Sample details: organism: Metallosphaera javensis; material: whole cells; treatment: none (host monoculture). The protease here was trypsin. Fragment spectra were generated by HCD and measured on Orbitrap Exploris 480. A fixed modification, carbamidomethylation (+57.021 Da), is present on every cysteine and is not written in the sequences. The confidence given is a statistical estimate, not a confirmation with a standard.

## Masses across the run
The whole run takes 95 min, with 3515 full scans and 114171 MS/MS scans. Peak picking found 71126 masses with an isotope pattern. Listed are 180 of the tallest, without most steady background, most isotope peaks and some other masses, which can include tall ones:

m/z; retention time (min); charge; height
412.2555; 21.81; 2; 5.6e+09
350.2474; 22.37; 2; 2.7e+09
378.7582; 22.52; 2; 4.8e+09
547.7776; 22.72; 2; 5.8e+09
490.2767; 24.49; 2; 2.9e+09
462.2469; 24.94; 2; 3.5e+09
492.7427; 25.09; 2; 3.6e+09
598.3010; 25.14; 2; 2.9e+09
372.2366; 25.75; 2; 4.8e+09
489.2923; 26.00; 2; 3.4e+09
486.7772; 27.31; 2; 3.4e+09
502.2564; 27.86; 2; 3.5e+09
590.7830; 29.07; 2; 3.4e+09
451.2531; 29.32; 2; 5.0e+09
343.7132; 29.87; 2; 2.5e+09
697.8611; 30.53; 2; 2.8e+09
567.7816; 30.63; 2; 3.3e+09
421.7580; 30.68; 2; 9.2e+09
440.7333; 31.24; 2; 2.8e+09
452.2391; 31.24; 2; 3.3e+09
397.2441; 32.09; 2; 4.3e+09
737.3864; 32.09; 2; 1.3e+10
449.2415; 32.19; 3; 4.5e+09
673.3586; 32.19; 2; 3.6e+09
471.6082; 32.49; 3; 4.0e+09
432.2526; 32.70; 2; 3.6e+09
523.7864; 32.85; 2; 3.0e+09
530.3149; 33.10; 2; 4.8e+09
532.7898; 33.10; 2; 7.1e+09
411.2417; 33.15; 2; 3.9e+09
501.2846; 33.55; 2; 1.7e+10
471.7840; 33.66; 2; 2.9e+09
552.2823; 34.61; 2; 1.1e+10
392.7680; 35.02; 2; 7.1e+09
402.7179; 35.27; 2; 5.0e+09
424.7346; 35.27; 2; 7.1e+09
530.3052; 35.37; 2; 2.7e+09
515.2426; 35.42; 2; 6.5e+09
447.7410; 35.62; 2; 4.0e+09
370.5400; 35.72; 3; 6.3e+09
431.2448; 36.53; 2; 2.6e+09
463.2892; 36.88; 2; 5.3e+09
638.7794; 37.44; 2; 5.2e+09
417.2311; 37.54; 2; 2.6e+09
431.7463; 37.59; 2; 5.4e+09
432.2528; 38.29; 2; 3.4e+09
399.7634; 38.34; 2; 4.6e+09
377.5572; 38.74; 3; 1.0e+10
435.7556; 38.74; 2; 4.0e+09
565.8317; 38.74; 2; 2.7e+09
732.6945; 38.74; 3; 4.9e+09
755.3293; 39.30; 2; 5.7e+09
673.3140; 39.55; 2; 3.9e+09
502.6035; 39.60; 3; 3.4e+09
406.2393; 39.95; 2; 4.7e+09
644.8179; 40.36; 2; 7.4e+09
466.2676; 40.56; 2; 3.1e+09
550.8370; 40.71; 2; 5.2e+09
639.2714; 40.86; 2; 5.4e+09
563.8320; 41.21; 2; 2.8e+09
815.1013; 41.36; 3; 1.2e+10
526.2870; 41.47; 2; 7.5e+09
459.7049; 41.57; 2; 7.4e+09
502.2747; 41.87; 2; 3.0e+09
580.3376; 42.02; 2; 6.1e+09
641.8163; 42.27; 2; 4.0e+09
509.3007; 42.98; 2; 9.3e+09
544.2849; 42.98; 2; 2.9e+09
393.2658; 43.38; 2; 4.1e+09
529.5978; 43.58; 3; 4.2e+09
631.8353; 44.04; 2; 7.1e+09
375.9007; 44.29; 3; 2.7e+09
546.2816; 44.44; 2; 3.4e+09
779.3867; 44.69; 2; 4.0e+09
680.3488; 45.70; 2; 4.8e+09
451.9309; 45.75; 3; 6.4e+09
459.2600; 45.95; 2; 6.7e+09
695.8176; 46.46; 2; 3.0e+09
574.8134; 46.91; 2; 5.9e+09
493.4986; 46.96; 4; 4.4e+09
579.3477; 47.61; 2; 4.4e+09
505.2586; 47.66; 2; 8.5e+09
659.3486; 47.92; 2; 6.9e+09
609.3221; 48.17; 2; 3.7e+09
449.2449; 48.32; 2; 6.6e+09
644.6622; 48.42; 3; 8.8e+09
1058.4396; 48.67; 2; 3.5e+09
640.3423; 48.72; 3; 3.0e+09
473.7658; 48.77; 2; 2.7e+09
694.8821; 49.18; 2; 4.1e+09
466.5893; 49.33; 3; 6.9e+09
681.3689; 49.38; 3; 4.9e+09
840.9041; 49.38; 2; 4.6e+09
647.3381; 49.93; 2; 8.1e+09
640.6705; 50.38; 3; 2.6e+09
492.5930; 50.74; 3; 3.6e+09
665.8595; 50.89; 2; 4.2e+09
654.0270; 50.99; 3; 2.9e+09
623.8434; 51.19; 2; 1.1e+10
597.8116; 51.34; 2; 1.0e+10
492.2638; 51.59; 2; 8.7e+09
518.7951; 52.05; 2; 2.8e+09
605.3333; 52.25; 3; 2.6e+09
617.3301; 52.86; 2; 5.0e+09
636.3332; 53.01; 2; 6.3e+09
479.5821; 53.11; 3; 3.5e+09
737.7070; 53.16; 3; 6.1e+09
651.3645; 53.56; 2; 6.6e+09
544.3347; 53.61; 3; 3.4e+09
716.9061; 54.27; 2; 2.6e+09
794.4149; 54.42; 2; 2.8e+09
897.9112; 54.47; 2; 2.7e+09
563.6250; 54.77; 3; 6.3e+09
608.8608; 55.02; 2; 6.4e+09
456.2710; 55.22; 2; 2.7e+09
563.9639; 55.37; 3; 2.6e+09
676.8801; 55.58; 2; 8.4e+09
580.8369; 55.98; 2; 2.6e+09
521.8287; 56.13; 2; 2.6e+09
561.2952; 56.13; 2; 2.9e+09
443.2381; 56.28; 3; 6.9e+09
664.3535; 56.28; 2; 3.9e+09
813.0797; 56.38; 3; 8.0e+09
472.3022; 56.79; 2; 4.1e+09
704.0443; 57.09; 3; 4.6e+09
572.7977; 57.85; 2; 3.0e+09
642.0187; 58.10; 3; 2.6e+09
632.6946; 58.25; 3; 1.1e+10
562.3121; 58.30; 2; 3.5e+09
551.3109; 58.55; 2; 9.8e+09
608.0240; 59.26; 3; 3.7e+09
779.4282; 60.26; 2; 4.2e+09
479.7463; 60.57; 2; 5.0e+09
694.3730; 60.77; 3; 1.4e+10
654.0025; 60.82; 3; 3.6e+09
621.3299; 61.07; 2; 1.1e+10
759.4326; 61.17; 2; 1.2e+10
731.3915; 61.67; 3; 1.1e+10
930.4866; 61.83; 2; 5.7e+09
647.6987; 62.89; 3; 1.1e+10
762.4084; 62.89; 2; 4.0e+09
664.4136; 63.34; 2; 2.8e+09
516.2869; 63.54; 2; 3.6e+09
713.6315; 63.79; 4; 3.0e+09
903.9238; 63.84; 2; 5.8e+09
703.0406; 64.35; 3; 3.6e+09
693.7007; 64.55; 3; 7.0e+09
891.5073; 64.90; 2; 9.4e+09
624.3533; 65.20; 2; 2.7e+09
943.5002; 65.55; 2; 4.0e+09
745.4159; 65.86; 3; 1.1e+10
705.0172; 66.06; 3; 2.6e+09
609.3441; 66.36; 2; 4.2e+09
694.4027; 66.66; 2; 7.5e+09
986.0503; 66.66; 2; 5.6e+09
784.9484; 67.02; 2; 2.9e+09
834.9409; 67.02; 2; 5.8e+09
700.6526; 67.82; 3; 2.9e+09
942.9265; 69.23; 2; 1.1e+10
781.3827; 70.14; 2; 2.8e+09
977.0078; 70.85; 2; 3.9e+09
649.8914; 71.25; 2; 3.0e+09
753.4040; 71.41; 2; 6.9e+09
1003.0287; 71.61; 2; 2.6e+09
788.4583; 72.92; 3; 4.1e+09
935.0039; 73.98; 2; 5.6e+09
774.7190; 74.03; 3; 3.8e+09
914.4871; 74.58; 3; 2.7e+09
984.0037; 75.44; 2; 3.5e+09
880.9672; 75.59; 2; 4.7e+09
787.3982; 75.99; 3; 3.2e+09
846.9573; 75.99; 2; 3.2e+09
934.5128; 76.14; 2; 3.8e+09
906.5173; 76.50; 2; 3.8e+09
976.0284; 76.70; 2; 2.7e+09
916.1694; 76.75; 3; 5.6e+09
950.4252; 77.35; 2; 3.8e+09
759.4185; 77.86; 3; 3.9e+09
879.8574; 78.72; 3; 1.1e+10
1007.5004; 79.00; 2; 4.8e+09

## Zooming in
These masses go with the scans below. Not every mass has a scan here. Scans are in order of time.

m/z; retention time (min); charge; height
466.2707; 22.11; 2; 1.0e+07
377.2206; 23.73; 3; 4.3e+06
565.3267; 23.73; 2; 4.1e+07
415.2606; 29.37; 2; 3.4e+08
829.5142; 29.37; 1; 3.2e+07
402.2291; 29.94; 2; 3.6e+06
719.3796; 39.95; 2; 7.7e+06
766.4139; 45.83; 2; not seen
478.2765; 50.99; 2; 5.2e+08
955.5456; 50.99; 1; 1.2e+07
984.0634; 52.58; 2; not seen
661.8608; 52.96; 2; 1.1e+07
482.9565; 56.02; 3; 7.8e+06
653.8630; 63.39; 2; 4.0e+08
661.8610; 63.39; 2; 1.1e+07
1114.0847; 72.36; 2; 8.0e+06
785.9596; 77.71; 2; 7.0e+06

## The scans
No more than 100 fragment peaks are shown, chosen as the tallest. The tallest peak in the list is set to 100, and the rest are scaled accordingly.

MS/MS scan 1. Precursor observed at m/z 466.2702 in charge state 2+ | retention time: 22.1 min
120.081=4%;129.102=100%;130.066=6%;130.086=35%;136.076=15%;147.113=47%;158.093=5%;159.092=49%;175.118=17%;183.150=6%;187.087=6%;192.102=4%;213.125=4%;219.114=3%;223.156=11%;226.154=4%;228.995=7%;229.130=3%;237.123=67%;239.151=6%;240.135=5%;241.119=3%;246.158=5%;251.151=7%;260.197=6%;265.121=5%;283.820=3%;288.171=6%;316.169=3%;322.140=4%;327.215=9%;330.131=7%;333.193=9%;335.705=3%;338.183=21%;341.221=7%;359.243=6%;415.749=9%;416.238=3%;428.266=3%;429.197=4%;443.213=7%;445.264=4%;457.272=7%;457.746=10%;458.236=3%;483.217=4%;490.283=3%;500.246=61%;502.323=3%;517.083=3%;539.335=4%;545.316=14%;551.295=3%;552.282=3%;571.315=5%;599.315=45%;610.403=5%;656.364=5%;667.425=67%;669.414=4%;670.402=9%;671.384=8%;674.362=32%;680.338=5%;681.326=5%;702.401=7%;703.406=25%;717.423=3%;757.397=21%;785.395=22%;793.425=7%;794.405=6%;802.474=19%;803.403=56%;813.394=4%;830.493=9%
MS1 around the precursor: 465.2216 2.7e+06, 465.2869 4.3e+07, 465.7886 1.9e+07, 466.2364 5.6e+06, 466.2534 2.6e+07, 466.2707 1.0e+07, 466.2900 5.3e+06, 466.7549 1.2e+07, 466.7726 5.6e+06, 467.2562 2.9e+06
Explained peaks: {"y1 +K": 147.11, "y3 +PP": 341.22, "y5 +LR": 610.40, "y6 +G": 667.43, "y7 +Y": 830.49, "y7^2": 415.75, "b2 +TY": 265.12, "b3 +G": 322.14, "y1-18": 129.10, "y1-17": 130.09, "y2-18": 226.15, "a2": 237.12, "precursor-18^2": 457.27, "internal-GLR": 327.22, "Y immonium": 136.08}
Peptide: TYGLRPPK (low, 55%)

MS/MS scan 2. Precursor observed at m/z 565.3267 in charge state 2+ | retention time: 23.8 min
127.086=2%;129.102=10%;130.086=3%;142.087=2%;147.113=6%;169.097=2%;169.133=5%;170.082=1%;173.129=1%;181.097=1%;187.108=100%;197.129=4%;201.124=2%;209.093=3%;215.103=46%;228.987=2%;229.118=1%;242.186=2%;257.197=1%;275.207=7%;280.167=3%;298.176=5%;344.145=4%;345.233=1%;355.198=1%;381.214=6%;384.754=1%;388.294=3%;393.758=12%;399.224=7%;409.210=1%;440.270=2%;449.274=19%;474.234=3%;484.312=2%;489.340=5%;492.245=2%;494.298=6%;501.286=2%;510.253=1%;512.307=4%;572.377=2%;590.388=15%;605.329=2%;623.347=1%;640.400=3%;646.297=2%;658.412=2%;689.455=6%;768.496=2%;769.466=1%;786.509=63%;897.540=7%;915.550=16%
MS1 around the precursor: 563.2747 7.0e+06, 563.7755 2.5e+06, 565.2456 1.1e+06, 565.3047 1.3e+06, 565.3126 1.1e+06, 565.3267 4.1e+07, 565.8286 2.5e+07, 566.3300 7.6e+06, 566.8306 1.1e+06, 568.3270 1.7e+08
Explained peaks: {"y1 +K": 147.11, "y2 +K": 275.21, "y3 +I": 388.29, "y4 +T": 489.34, "y5 +T": 590.39, "y6 +V": 689.46, "y6^2": 345.23, "y7 +P": 786.51, "y7^2": 393.76, "y8 +E": 915.55, "b2 +DV": 215.10, "b3 +E": 344.15, "y1-18": 129.10, "y1-17": 130.09, "y2-18": 257.20, "y5-18": 572.38, "y7-18": 768.50, "y7-18^2": 384.75, "y8-18": 897.54, "y8-18^2": 449.27, "a2": 187.11, "internal-PV-28": 169.13, "internal-VT-28": 173.13, "internal-PV": 197.13, "internal-VT": 201.12, "internal-VE": 229.12, "internal-IK": 242.19, "internal-PVT-18": 280.17, "internal-PVT": 298.18, "internal-PVTT": 399.22, "internal-PVTTI": 512.31, "internal-PVTTIK": 640.40}
Peptide: DVEPVTTIKK (very high, 99%)

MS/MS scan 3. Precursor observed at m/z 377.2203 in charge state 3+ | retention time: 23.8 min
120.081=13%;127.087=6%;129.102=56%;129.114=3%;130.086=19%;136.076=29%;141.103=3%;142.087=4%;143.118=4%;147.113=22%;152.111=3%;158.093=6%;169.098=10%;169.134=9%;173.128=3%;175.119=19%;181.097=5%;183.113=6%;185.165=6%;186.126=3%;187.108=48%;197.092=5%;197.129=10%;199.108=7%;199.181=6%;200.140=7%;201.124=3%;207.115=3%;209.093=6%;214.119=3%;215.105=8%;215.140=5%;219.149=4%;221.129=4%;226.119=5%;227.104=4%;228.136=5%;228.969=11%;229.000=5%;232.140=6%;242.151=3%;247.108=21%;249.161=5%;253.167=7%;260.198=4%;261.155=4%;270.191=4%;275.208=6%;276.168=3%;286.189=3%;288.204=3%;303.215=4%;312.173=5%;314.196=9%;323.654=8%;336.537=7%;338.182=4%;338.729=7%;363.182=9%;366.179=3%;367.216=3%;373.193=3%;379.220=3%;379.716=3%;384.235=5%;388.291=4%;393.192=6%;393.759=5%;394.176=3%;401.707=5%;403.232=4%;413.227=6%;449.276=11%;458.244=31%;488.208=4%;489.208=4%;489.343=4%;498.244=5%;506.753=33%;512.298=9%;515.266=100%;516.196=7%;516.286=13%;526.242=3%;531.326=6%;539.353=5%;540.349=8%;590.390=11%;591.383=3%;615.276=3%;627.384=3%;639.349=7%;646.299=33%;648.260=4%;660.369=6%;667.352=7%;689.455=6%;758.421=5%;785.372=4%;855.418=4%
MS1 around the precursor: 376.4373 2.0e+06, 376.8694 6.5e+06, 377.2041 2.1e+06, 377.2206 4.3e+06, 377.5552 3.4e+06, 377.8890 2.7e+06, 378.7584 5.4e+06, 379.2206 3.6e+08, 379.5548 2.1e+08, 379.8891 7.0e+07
The same neutral mass as scan 2, at another charge and at about the same time. The peaks in common include that scan's b2, y1, y2, y3, y4, y5, y6 and y7^2.
Explained peaks: {"y1 +K": 147.11, "y2 +K": 275.21, "y3 +I": 388.29, "y4 +T": 489.34, "y5 +T": 590.39, "y6 +V": 689.46, "y7^2 +P": 393.76, "b2 +DV": 215.11, "y1-18": 129.10, "y1-17": 130.09, "y8-18^2": 449.28, "b2-18": 197.09, "a2": 187.11}
Peptide: DVEPVTTIKK (very high, 99%)

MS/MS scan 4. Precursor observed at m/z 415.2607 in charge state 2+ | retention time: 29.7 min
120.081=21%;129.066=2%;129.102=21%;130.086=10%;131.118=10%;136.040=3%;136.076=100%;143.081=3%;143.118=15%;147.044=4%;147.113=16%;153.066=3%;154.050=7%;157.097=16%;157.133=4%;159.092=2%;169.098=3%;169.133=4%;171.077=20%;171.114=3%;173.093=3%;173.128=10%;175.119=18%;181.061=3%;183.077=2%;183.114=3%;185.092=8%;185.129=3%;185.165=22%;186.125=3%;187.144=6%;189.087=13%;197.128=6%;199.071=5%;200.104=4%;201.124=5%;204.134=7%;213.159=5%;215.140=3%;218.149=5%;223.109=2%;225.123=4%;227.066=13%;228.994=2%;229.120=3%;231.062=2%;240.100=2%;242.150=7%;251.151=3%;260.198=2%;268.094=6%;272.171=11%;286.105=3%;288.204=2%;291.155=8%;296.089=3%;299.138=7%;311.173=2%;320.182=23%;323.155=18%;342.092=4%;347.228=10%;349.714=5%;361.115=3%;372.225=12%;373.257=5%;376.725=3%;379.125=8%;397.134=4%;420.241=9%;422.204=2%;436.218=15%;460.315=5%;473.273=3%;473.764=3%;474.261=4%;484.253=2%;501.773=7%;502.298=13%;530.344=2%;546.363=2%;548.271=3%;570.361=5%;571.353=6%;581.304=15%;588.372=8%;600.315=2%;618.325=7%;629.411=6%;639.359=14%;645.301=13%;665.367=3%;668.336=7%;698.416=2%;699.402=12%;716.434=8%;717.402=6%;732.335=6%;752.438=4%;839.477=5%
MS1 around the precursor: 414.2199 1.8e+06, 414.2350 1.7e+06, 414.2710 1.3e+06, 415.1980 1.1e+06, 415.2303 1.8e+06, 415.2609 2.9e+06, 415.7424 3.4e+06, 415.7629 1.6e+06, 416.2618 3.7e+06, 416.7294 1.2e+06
Explained peaks: {"y1 +K": 147.11, "y2 +L": 260.20, "y3 +S": 347.23, "y4 +I": 460.32, "y5 +Q": 588.37, "y6 +Q": 716.43, "b2 +LQ": 242.15, "y1-18": 129.10, "y1-17": 130.09, "y5-18": 570.36, "y5-17": 571.35, "y6-18": 698.42, "y6-17": 699.40, "y6-18^2": 349.71, "b2-17": 225.12}
Peptide: LQQISLK (high, 90%)

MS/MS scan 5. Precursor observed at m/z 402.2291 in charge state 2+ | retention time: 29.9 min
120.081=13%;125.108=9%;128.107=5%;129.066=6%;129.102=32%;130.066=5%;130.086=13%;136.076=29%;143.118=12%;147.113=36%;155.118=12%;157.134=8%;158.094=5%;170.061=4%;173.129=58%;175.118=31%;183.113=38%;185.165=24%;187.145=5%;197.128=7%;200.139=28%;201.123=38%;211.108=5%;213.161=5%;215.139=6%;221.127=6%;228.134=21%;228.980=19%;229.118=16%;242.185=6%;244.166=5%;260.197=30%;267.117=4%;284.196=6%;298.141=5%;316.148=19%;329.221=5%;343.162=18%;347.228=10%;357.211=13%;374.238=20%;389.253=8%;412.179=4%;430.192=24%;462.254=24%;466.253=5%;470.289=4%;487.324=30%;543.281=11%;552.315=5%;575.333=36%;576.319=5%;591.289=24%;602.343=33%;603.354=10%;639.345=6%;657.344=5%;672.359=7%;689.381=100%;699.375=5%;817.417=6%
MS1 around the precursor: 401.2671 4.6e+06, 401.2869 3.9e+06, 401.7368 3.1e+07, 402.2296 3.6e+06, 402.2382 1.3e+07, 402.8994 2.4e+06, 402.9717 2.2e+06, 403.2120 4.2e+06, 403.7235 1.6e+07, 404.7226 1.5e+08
Explained peaks: {"y1 +K": 147.11, "y2 +I": 260.20, "y3 +S": 347.23, "y4 +D": 462.25, "y5 +L": 575.33, "b2 +DL": 229.12, "b6": 657.34, "y1-18": 129.10, "y1-17": 130.09, "y2-18": 242.19, "y3-18": 329.22, "b2-18": 211.11, "a2": 201.12, "internal-LDS-18": 298.14, "internal-LDS": 316.15}
Peptide: DLLDSIK (high, 85%)

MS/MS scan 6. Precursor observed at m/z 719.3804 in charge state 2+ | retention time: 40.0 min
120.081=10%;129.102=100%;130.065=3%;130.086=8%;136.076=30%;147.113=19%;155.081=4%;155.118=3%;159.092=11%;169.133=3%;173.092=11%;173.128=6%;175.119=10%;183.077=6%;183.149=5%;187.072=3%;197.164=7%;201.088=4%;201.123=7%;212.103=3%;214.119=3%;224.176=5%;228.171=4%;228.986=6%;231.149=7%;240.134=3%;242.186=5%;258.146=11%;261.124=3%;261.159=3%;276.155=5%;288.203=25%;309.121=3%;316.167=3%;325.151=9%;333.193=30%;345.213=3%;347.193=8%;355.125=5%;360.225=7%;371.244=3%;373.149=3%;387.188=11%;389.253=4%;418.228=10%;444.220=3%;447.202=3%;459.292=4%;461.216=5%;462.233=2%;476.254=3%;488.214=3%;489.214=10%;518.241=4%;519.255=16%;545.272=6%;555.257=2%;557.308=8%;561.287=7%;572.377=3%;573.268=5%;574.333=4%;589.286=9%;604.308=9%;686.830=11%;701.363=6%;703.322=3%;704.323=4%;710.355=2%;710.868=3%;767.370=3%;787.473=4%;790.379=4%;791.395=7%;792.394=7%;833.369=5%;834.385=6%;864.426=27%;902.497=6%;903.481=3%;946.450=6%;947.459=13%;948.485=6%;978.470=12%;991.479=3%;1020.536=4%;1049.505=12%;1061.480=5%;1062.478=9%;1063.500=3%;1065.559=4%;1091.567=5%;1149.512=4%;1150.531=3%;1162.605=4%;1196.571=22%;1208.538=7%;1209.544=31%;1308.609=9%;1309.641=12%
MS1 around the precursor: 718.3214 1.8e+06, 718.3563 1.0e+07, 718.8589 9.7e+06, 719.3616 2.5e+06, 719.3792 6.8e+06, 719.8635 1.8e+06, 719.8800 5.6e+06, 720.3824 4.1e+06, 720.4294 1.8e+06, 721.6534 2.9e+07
Explained peaks: {"y1 +K": 147.11, "y2 +E": 276.16, "y3 +A": 347.19, "y4 +A": 418.23, "y5 +W": 604.31, "y6 +Y": 767.37, "y7 +P": 864.43, "y8 +N": 978.47, "y9 +A": 1049.51, "y10 +F": 1196.57, "b2 +KL": 242.19, "b3 +F": 389.25, "b5 +AN": 574.33, "b8 +PYW": 1020.54, "b9 +A": 1091.57, "b10 +A": 1162.61, "y1-18": 129.10, "y1-17": 130.09, "y2-18": 258.15, "b2-18": 224.18, "b3-18": 371.24, "b5-17": 557.31, "precursor-17^2": 710.87, "internal-PYW": 447.20, "internal-PYWA": 518.24, "F immonium": 120.08, "Y immonium": 136.08, "W immonium": 159.09}
Peptide: KLFANPYWAAEK (very high, 99%)
Further peaks fit a co-eluting peptide: KVFDLEDEGDIR (2+), giving y1 175.12, b2 228.17, y2 288.20, y6 704.32, y8 946.45, y9 1061.48, y10 1208.54

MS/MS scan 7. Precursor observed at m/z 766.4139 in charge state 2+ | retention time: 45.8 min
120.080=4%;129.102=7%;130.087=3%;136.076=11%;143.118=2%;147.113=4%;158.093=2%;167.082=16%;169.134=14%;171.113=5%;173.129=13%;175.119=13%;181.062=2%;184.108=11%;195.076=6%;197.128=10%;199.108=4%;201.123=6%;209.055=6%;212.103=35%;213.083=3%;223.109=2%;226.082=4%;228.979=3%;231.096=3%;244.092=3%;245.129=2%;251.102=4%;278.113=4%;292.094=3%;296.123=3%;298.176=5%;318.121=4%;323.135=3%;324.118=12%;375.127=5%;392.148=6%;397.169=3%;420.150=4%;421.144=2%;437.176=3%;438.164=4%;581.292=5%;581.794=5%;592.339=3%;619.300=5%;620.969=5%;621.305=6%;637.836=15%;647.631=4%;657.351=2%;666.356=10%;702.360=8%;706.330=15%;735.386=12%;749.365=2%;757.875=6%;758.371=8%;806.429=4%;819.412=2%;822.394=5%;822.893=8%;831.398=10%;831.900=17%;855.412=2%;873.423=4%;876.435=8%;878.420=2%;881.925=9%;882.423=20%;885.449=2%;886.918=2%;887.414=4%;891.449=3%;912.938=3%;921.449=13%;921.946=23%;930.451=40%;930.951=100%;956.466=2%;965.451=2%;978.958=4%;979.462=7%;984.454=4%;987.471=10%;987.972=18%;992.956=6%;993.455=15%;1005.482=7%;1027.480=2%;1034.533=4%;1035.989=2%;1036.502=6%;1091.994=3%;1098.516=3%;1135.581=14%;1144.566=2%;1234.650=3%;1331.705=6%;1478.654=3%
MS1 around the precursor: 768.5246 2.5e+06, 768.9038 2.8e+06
Explained peaks: {"y1 +K": 147.11, "y7": 806.43, "y8 +D": 921.45, "y9 +L": 1034.53, "y10 +T": 1135.58, "y11 +V": 1234.65, "y12 +P": 1331.71, "y12^2": 666.36, "b2 +TV": 201.12, "b3 +P": 298.18, "y1-18": 129.10, "y1-17": 130.09, "y12-18^2": 657.35, "a2": 173.13}
Peptide: TVPVTLDVDTDTKK (high, 90%)

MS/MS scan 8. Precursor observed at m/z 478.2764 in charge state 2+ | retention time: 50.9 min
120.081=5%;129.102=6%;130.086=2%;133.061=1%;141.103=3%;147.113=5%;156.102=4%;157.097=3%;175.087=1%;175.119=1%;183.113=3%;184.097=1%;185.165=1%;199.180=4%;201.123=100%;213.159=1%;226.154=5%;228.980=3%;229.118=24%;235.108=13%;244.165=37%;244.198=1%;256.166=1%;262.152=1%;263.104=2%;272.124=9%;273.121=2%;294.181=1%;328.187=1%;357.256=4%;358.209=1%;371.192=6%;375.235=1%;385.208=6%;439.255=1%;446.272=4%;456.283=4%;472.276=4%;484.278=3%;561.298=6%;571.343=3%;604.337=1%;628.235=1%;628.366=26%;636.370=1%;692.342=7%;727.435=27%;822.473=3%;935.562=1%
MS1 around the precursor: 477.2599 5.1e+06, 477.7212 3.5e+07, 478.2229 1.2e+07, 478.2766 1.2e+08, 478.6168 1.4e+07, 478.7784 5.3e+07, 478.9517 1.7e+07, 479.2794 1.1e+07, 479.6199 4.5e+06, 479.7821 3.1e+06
Explained peaks: {"y1 +K": 147.11, "y2 +P": 244.17, "y4 +DL": 472.28, "y5 +V": 571.34, "y6 +G": 628.37, "y7 +V": 727.44, "b2 +DI": 229.12, "b3 +V": 328.19, "b4 +G": 385.21, "b5 +V": 484.28, "y1-18": 129.10, "y1-17": 130.09, "y2-18": 226.15, "a2": 201.12, "a5": 456.28, "internal-VG": 157.10, "internal-IV-28": 185.17, "internal-IV": 213.16, "internal-VGV": 256.17, "internal-GVD": 272.12, "internal-VGVD": 371.19}
Peptide: DIVGVDLPK (very high, 99%)

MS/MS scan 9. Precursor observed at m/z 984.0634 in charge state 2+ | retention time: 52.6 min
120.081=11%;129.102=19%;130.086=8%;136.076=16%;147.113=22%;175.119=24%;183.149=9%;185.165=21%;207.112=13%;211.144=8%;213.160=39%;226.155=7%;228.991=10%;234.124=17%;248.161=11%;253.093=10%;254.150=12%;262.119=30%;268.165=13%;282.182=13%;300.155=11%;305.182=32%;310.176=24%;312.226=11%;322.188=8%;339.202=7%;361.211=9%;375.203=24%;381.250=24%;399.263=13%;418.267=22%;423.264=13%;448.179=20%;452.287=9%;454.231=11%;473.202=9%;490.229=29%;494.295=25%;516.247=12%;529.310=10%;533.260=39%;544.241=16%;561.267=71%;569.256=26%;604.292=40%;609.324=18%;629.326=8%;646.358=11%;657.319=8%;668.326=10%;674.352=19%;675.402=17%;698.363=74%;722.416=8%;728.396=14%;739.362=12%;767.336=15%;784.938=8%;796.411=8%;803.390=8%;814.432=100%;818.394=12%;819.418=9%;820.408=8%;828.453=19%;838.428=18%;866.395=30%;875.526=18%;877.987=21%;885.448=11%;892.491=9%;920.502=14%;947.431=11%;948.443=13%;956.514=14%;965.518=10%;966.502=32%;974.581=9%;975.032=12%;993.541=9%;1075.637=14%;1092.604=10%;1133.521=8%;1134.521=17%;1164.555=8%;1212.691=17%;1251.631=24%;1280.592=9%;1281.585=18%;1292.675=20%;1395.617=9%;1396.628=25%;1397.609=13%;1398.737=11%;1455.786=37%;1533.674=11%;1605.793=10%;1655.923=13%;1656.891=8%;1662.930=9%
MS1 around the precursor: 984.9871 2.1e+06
Explained peaks: {"y1 +R": 175.12, "b2 +IV": 213.16, "b3 +V": 312.23, "b4 +S": 399.26, "b9": 892.49, "b10 +T": 993.54, "b11 +V": 1092.60, "b17": 1662.93, "b4-18": 381.25, "a2": 185.17}
Peptide: IVVSIGGEHTVTVGTVIGAR picked at isotope +2 (moderate, 70%)

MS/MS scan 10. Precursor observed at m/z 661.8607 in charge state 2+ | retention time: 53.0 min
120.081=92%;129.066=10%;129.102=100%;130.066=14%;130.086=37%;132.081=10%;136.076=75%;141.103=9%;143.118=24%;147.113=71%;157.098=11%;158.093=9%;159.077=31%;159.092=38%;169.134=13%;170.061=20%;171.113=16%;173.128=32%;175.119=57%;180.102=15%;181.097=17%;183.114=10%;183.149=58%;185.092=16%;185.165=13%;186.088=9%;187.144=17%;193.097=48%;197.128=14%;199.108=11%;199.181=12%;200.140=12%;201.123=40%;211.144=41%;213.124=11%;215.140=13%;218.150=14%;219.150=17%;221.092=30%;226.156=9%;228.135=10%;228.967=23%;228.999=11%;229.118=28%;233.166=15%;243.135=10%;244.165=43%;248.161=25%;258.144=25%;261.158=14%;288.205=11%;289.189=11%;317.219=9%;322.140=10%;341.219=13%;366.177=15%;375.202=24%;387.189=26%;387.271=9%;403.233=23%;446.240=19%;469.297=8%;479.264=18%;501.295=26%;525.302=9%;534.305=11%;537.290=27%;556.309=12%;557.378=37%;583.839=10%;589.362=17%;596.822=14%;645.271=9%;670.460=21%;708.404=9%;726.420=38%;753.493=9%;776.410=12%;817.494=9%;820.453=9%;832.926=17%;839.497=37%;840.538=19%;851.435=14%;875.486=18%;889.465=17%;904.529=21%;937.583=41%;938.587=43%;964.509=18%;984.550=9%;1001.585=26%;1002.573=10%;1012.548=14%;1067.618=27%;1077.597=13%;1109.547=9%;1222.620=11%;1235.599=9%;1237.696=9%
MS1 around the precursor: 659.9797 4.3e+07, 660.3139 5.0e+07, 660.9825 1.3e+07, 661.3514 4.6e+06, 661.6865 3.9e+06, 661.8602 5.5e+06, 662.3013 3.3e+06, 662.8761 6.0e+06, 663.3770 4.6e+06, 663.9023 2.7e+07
Explained peaks: {"y1 +R": 175.12, "y2 +L": 288.21, "y3 +V": 387.27, "y5 +GI": 557.38, "y6 +I": 670.46, "y7 +M[Oxidation]": 817.49, "y8 +S": 904.53, "y9 +P": 1001.59, "y9^2": 501.30, "b2 +GY": 221.09, "b3 +T": 322.14, "y1-17": 158.09, "y9-64": 937.58, "y9-17": 984.55, "y9-64^2": 469.30, "a2": 193.10, "Y immonium": 136.08, "y9-64 isotope": 938.59}
Peptide: GYTPSM[Oxidation]IGIVLR (very high, 99%)

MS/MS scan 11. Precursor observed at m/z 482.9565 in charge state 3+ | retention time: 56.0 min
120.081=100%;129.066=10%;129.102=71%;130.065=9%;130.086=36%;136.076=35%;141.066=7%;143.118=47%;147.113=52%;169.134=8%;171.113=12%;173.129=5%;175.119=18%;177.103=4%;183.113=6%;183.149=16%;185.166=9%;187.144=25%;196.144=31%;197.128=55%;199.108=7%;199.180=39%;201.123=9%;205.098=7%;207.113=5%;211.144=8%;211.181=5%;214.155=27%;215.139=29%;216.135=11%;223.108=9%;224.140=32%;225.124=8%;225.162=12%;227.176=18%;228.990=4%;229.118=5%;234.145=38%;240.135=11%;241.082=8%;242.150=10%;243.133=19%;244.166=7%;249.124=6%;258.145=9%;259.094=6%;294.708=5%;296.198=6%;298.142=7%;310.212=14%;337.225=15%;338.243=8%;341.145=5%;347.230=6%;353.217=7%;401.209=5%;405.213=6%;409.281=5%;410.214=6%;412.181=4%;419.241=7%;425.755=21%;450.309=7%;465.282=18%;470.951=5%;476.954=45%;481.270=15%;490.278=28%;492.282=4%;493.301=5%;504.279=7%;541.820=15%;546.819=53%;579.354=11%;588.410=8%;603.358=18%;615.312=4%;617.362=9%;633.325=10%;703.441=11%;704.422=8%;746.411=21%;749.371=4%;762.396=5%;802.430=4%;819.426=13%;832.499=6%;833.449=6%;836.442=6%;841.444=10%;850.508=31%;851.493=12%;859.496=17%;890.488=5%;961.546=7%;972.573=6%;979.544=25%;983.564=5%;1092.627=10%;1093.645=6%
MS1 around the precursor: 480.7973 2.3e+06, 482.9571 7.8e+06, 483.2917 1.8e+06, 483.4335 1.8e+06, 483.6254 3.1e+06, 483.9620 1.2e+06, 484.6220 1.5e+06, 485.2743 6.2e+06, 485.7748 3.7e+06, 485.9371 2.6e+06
Explained peaks: none
Peptide: unassigned

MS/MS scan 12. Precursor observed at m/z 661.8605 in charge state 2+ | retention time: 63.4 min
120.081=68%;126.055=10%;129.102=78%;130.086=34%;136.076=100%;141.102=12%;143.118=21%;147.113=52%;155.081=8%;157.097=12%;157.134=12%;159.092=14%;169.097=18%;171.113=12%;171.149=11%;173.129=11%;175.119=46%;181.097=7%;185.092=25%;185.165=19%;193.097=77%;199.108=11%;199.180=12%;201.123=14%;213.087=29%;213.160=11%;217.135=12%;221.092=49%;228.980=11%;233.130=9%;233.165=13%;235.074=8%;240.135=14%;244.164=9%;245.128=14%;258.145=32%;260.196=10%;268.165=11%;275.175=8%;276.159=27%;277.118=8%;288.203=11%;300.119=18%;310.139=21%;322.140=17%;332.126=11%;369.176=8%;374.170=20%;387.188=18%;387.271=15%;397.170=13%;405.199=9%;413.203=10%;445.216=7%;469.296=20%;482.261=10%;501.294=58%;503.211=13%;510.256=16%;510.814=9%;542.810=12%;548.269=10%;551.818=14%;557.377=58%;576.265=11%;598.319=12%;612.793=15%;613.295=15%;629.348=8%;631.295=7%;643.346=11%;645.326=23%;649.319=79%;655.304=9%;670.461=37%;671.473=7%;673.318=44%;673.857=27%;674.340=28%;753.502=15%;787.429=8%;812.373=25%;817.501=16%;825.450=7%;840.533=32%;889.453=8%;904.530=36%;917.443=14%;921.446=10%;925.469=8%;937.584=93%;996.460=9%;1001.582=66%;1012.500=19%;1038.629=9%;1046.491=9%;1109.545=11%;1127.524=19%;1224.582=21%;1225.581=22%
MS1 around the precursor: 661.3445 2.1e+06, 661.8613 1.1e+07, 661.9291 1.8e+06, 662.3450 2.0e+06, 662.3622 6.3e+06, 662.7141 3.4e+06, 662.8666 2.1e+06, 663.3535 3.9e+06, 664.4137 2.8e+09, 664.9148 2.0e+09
Same precursor as scan 10, but 10 min later. The peaks in common include scan 10's y2, y3, y5, y6, y7, y8, y9 and y9^2.
Explained peaks: {"y1 +R": 175.12, "y2 +L": 288.20, "y3 +V": 387.27, "y5 +GI": 557.38, "y6 +I": 670.46, "y7 +M[Oxidation]": 817.50, "y8 +S": 904.53, "y9 +P": 1001.58, "y9^2": 501.29, "y10^2 +T": 551.82, "b2 +GY": 221.09, "b3 +T": 322.14, "y7-64": 753.50, "y8-64": 840.53, "y9-64": 937.58, "y9-64^2": 469.30, "y10-64": 1038.63, "y10-18^2": 542.81, "a2": 193.10, "internal-PSM[Oxidation]": 332.13, "Y immonium": 136.08}
Peptide: GYTPSM[Oxidation]IGIVLR (very high, 99%)

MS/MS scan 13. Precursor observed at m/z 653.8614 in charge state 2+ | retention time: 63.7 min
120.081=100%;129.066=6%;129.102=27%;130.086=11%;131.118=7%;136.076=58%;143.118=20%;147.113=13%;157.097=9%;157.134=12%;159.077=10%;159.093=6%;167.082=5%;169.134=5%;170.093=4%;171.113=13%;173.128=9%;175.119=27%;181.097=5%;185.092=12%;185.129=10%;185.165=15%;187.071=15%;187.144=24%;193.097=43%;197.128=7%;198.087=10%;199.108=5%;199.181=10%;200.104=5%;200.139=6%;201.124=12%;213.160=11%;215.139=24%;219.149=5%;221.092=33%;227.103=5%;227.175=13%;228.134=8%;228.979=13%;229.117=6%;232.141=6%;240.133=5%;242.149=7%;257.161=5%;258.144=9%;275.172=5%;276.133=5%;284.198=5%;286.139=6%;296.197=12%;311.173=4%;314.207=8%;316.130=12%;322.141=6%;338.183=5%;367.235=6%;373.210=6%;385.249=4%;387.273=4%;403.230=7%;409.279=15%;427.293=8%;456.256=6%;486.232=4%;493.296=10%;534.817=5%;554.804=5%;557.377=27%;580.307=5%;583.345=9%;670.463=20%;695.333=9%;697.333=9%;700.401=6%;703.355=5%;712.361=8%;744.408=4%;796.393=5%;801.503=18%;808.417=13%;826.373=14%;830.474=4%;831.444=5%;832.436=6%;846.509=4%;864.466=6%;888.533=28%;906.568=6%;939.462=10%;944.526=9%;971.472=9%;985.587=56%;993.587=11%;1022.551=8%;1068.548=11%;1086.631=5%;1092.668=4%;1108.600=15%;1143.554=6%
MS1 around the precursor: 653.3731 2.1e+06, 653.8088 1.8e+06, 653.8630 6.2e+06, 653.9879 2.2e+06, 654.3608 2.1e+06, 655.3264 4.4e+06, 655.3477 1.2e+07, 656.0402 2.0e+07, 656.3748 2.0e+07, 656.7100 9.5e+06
Compared with scan 12, the neutral mass is about 16.00 Da lighter. Shared peaks include that scan's b2, b3, y1, y3, y5 and y6. Shifted by that mass, divided by the ion's charge: scan 12's y7 to 801.50, y8 to 888.53, y9 to 985.59, y9^2 to 493.30.
Explained peaks: {"y1 +R": 175.12, "y3 +VL": 387.27, "y5 +GI": 557.38, "y6 +I": 670.46, "y7 +M": 801.50, "y8 +S": 888.53, "y9 +P": 985.59, "y9^2": 493.30, "y10 +T": 1086.63, "b2 +GY": 221.09, "b3 +T": 322.14, "y10-18^2": 534.82, "a2": 193.10, "internal-TPS": 286.14, "internal-PSM": 316.13, "Y immonium": 136.08}
Peptide: GYTPSMIGIVLR (very high, 99%)
Further peaks fit a co-eluting peptide: GLITLLYEGAQK (2+), giving y1 147.11, b2 171.11, y2 275.17, b3 284.20, y4 403.23, y6 695.33, y7 808.42, y9 1022.55

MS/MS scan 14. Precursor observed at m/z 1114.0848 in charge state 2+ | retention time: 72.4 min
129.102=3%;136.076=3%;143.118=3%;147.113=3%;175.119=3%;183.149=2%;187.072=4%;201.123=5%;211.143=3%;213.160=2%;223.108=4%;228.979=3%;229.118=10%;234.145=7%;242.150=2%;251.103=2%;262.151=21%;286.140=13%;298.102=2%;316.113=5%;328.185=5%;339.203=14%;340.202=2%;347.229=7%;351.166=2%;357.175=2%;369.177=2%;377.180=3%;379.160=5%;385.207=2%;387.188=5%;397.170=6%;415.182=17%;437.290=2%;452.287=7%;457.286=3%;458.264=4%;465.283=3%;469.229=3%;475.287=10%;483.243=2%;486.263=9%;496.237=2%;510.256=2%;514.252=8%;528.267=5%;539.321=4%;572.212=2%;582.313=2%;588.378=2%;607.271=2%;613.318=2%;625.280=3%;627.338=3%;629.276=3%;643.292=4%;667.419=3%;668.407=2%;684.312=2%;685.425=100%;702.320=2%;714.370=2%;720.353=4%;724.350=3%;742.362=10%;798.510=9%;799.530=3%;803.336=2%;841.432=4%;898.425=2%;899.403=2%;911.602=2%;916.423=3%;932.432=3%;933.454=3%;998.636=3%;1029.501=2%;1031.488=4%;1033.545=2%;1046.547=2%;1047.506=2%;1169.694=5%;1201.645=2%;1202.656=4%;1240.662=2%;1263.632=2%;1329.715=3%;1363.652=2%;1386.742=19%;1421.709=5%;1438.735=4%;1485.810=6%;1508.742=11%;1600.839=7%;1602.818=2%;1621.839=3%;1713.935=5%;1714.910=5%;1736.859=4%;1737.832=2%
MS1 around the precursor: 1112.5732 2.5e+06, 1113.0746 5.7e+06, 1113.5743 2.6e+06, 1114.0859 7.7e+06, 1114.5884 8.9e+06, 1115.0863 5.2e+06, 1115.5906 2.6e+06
Explained peaks: {"y1 +K": 147.11, "y2 +S": 234.15, "y3 +L": 347.23, "y4 +Q": 475.29, "y5 +I": 588.38, "y6 +P": 685.43, "y7 +I": 798.51, "y8 +L": 911.60, "y11 +GNS": 1169.69, "y12 +C": 1329.72, "y13 +G": 1386.74, "y14 +V": 1485.81, "y15 +D": 1600.84, "y16 +L": 1713.94, "b2 +VE": 229.12, "b3 +G": 286.14, "b4 +E": 415.18, "b5 +V": 514.25, "b6 +L": 627.34, "b7 +D": 742.36, "b8 +V": 841.43, "y1-18": 129.10, "y4-17": 458.26, "y6-18": 667.42, "b4-18": 397.17, "b5-18": 496.24, "b7-18": 724.35, "a2": 201.12, "a4": 387.19, "a7": 714.37, "internal-IP-28": 183.15, "internal-EG": 187.07, "internal-IP": 211.14, "internal-VL": 213.16, "internal-IQ": 242.15, "internal-EGE-18": 298.10, "internal-EGE": 316.11, "internal-VLD": 328.19, "internal-PIQ": 339.20, "internal-LDVG": 385.21, "internal-IPIQ": 452.29, "internal-PIQLS": 539.32}
Peptide: VEGEVLDVGCGNSLIPIQLSK (very high, 99%)

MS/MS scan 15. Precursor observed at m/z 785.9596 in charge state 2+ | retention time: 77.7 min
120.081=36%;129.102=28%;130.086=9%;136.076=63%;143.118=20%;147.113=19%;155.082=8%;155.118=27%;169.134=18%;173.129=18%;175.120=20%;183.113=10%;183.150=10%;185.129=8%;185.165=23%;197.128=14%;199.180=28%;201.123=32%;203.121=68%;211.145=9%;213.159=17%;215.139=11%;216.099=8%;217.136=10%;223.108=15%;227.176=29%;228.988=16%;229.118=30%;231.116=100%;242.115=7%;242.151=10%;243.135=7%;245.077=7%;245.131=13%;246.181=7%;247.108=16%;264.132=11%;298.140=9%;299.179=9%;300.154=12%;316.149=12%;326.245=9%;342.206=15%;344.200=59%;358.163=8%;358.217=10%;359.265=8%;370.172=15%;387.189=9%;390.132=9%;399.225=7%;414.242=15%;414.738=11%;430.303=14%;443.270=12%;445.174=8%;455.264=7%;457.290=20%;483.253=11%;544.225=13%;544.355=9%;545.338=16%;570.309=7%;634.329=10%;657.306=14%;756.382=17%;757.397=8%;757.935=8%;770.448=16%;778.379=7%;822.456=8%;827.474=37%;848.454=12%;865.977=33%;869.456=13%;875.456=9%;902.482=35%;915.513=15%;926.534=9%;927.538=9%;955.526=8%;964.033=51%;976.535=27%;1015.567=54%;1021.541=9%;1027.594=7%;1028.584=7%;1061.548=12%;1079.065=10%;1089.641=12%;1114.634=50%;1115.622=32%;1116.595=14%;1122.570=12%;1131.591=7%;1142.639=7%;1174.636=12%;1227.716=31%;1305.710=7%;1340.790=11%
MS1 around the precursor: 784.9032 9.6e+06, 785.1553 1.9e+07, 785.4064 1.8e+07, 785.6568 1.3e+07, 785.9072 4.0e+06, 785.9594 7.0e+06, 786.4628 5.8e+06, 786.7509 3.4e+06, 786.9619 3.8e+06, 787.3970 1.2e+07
Explained peaks: {"y1 +K": 147.11, "y2 +V": 246.18, "y3 +L": 359.27, "y4 +A": 430.30, "y8": 902.48, "y9 +L": 1015.57, "y10 +V": 1114.63, "y11 +I": 1227.72, "b2 +VM": 231.12, "b3 +I": 344.20, "y1-18": 129.10, "y1-17": 130.09, "a2": 203.12, "internal-IDA": 300.15, "internal-IIV": 326.25, "internal-LDE": 358.16, "internal-MII": 358.22, "internal-DALV": 399.23}
Peptide: VMIIVLDEIDALVK (very high, 99%)

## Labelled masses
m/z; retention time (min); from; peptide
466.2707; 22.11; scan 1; TYGLRPPK (uncertain)
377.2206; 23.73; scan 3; DVEPVTTIKK
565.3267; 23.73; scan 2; DVEPVTTIKK
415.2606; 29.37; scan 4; LQQISLK
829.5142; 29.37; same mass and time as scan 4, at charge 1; LQQISLK
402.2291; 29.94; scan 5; DLLDSIK
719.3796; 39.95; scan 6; KLFANPYWAAEK
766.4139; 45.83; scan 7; TVPVTLDVDTDTKK
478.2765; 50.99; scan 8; DIVGVDLPK
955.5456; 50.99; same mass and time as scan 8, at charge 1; DIVGVDLPK
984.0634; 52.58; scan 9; IVVSIGGEHTVTVGTVIGAR picked at isotope +2 (uncertain)
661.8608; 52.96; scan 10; GYTPSM[Oxidation]IGIVLR
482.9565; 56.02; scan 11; not assigned
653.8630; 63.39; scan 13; GYTPSMIGIVLR
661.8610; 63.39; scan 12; GYTPSM[Oxidation]IGIVLR
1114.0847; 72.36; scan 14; VEGEVLDVGCGNSLIPIQLSK
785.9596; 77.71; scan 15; VMIIVLDEIDALVK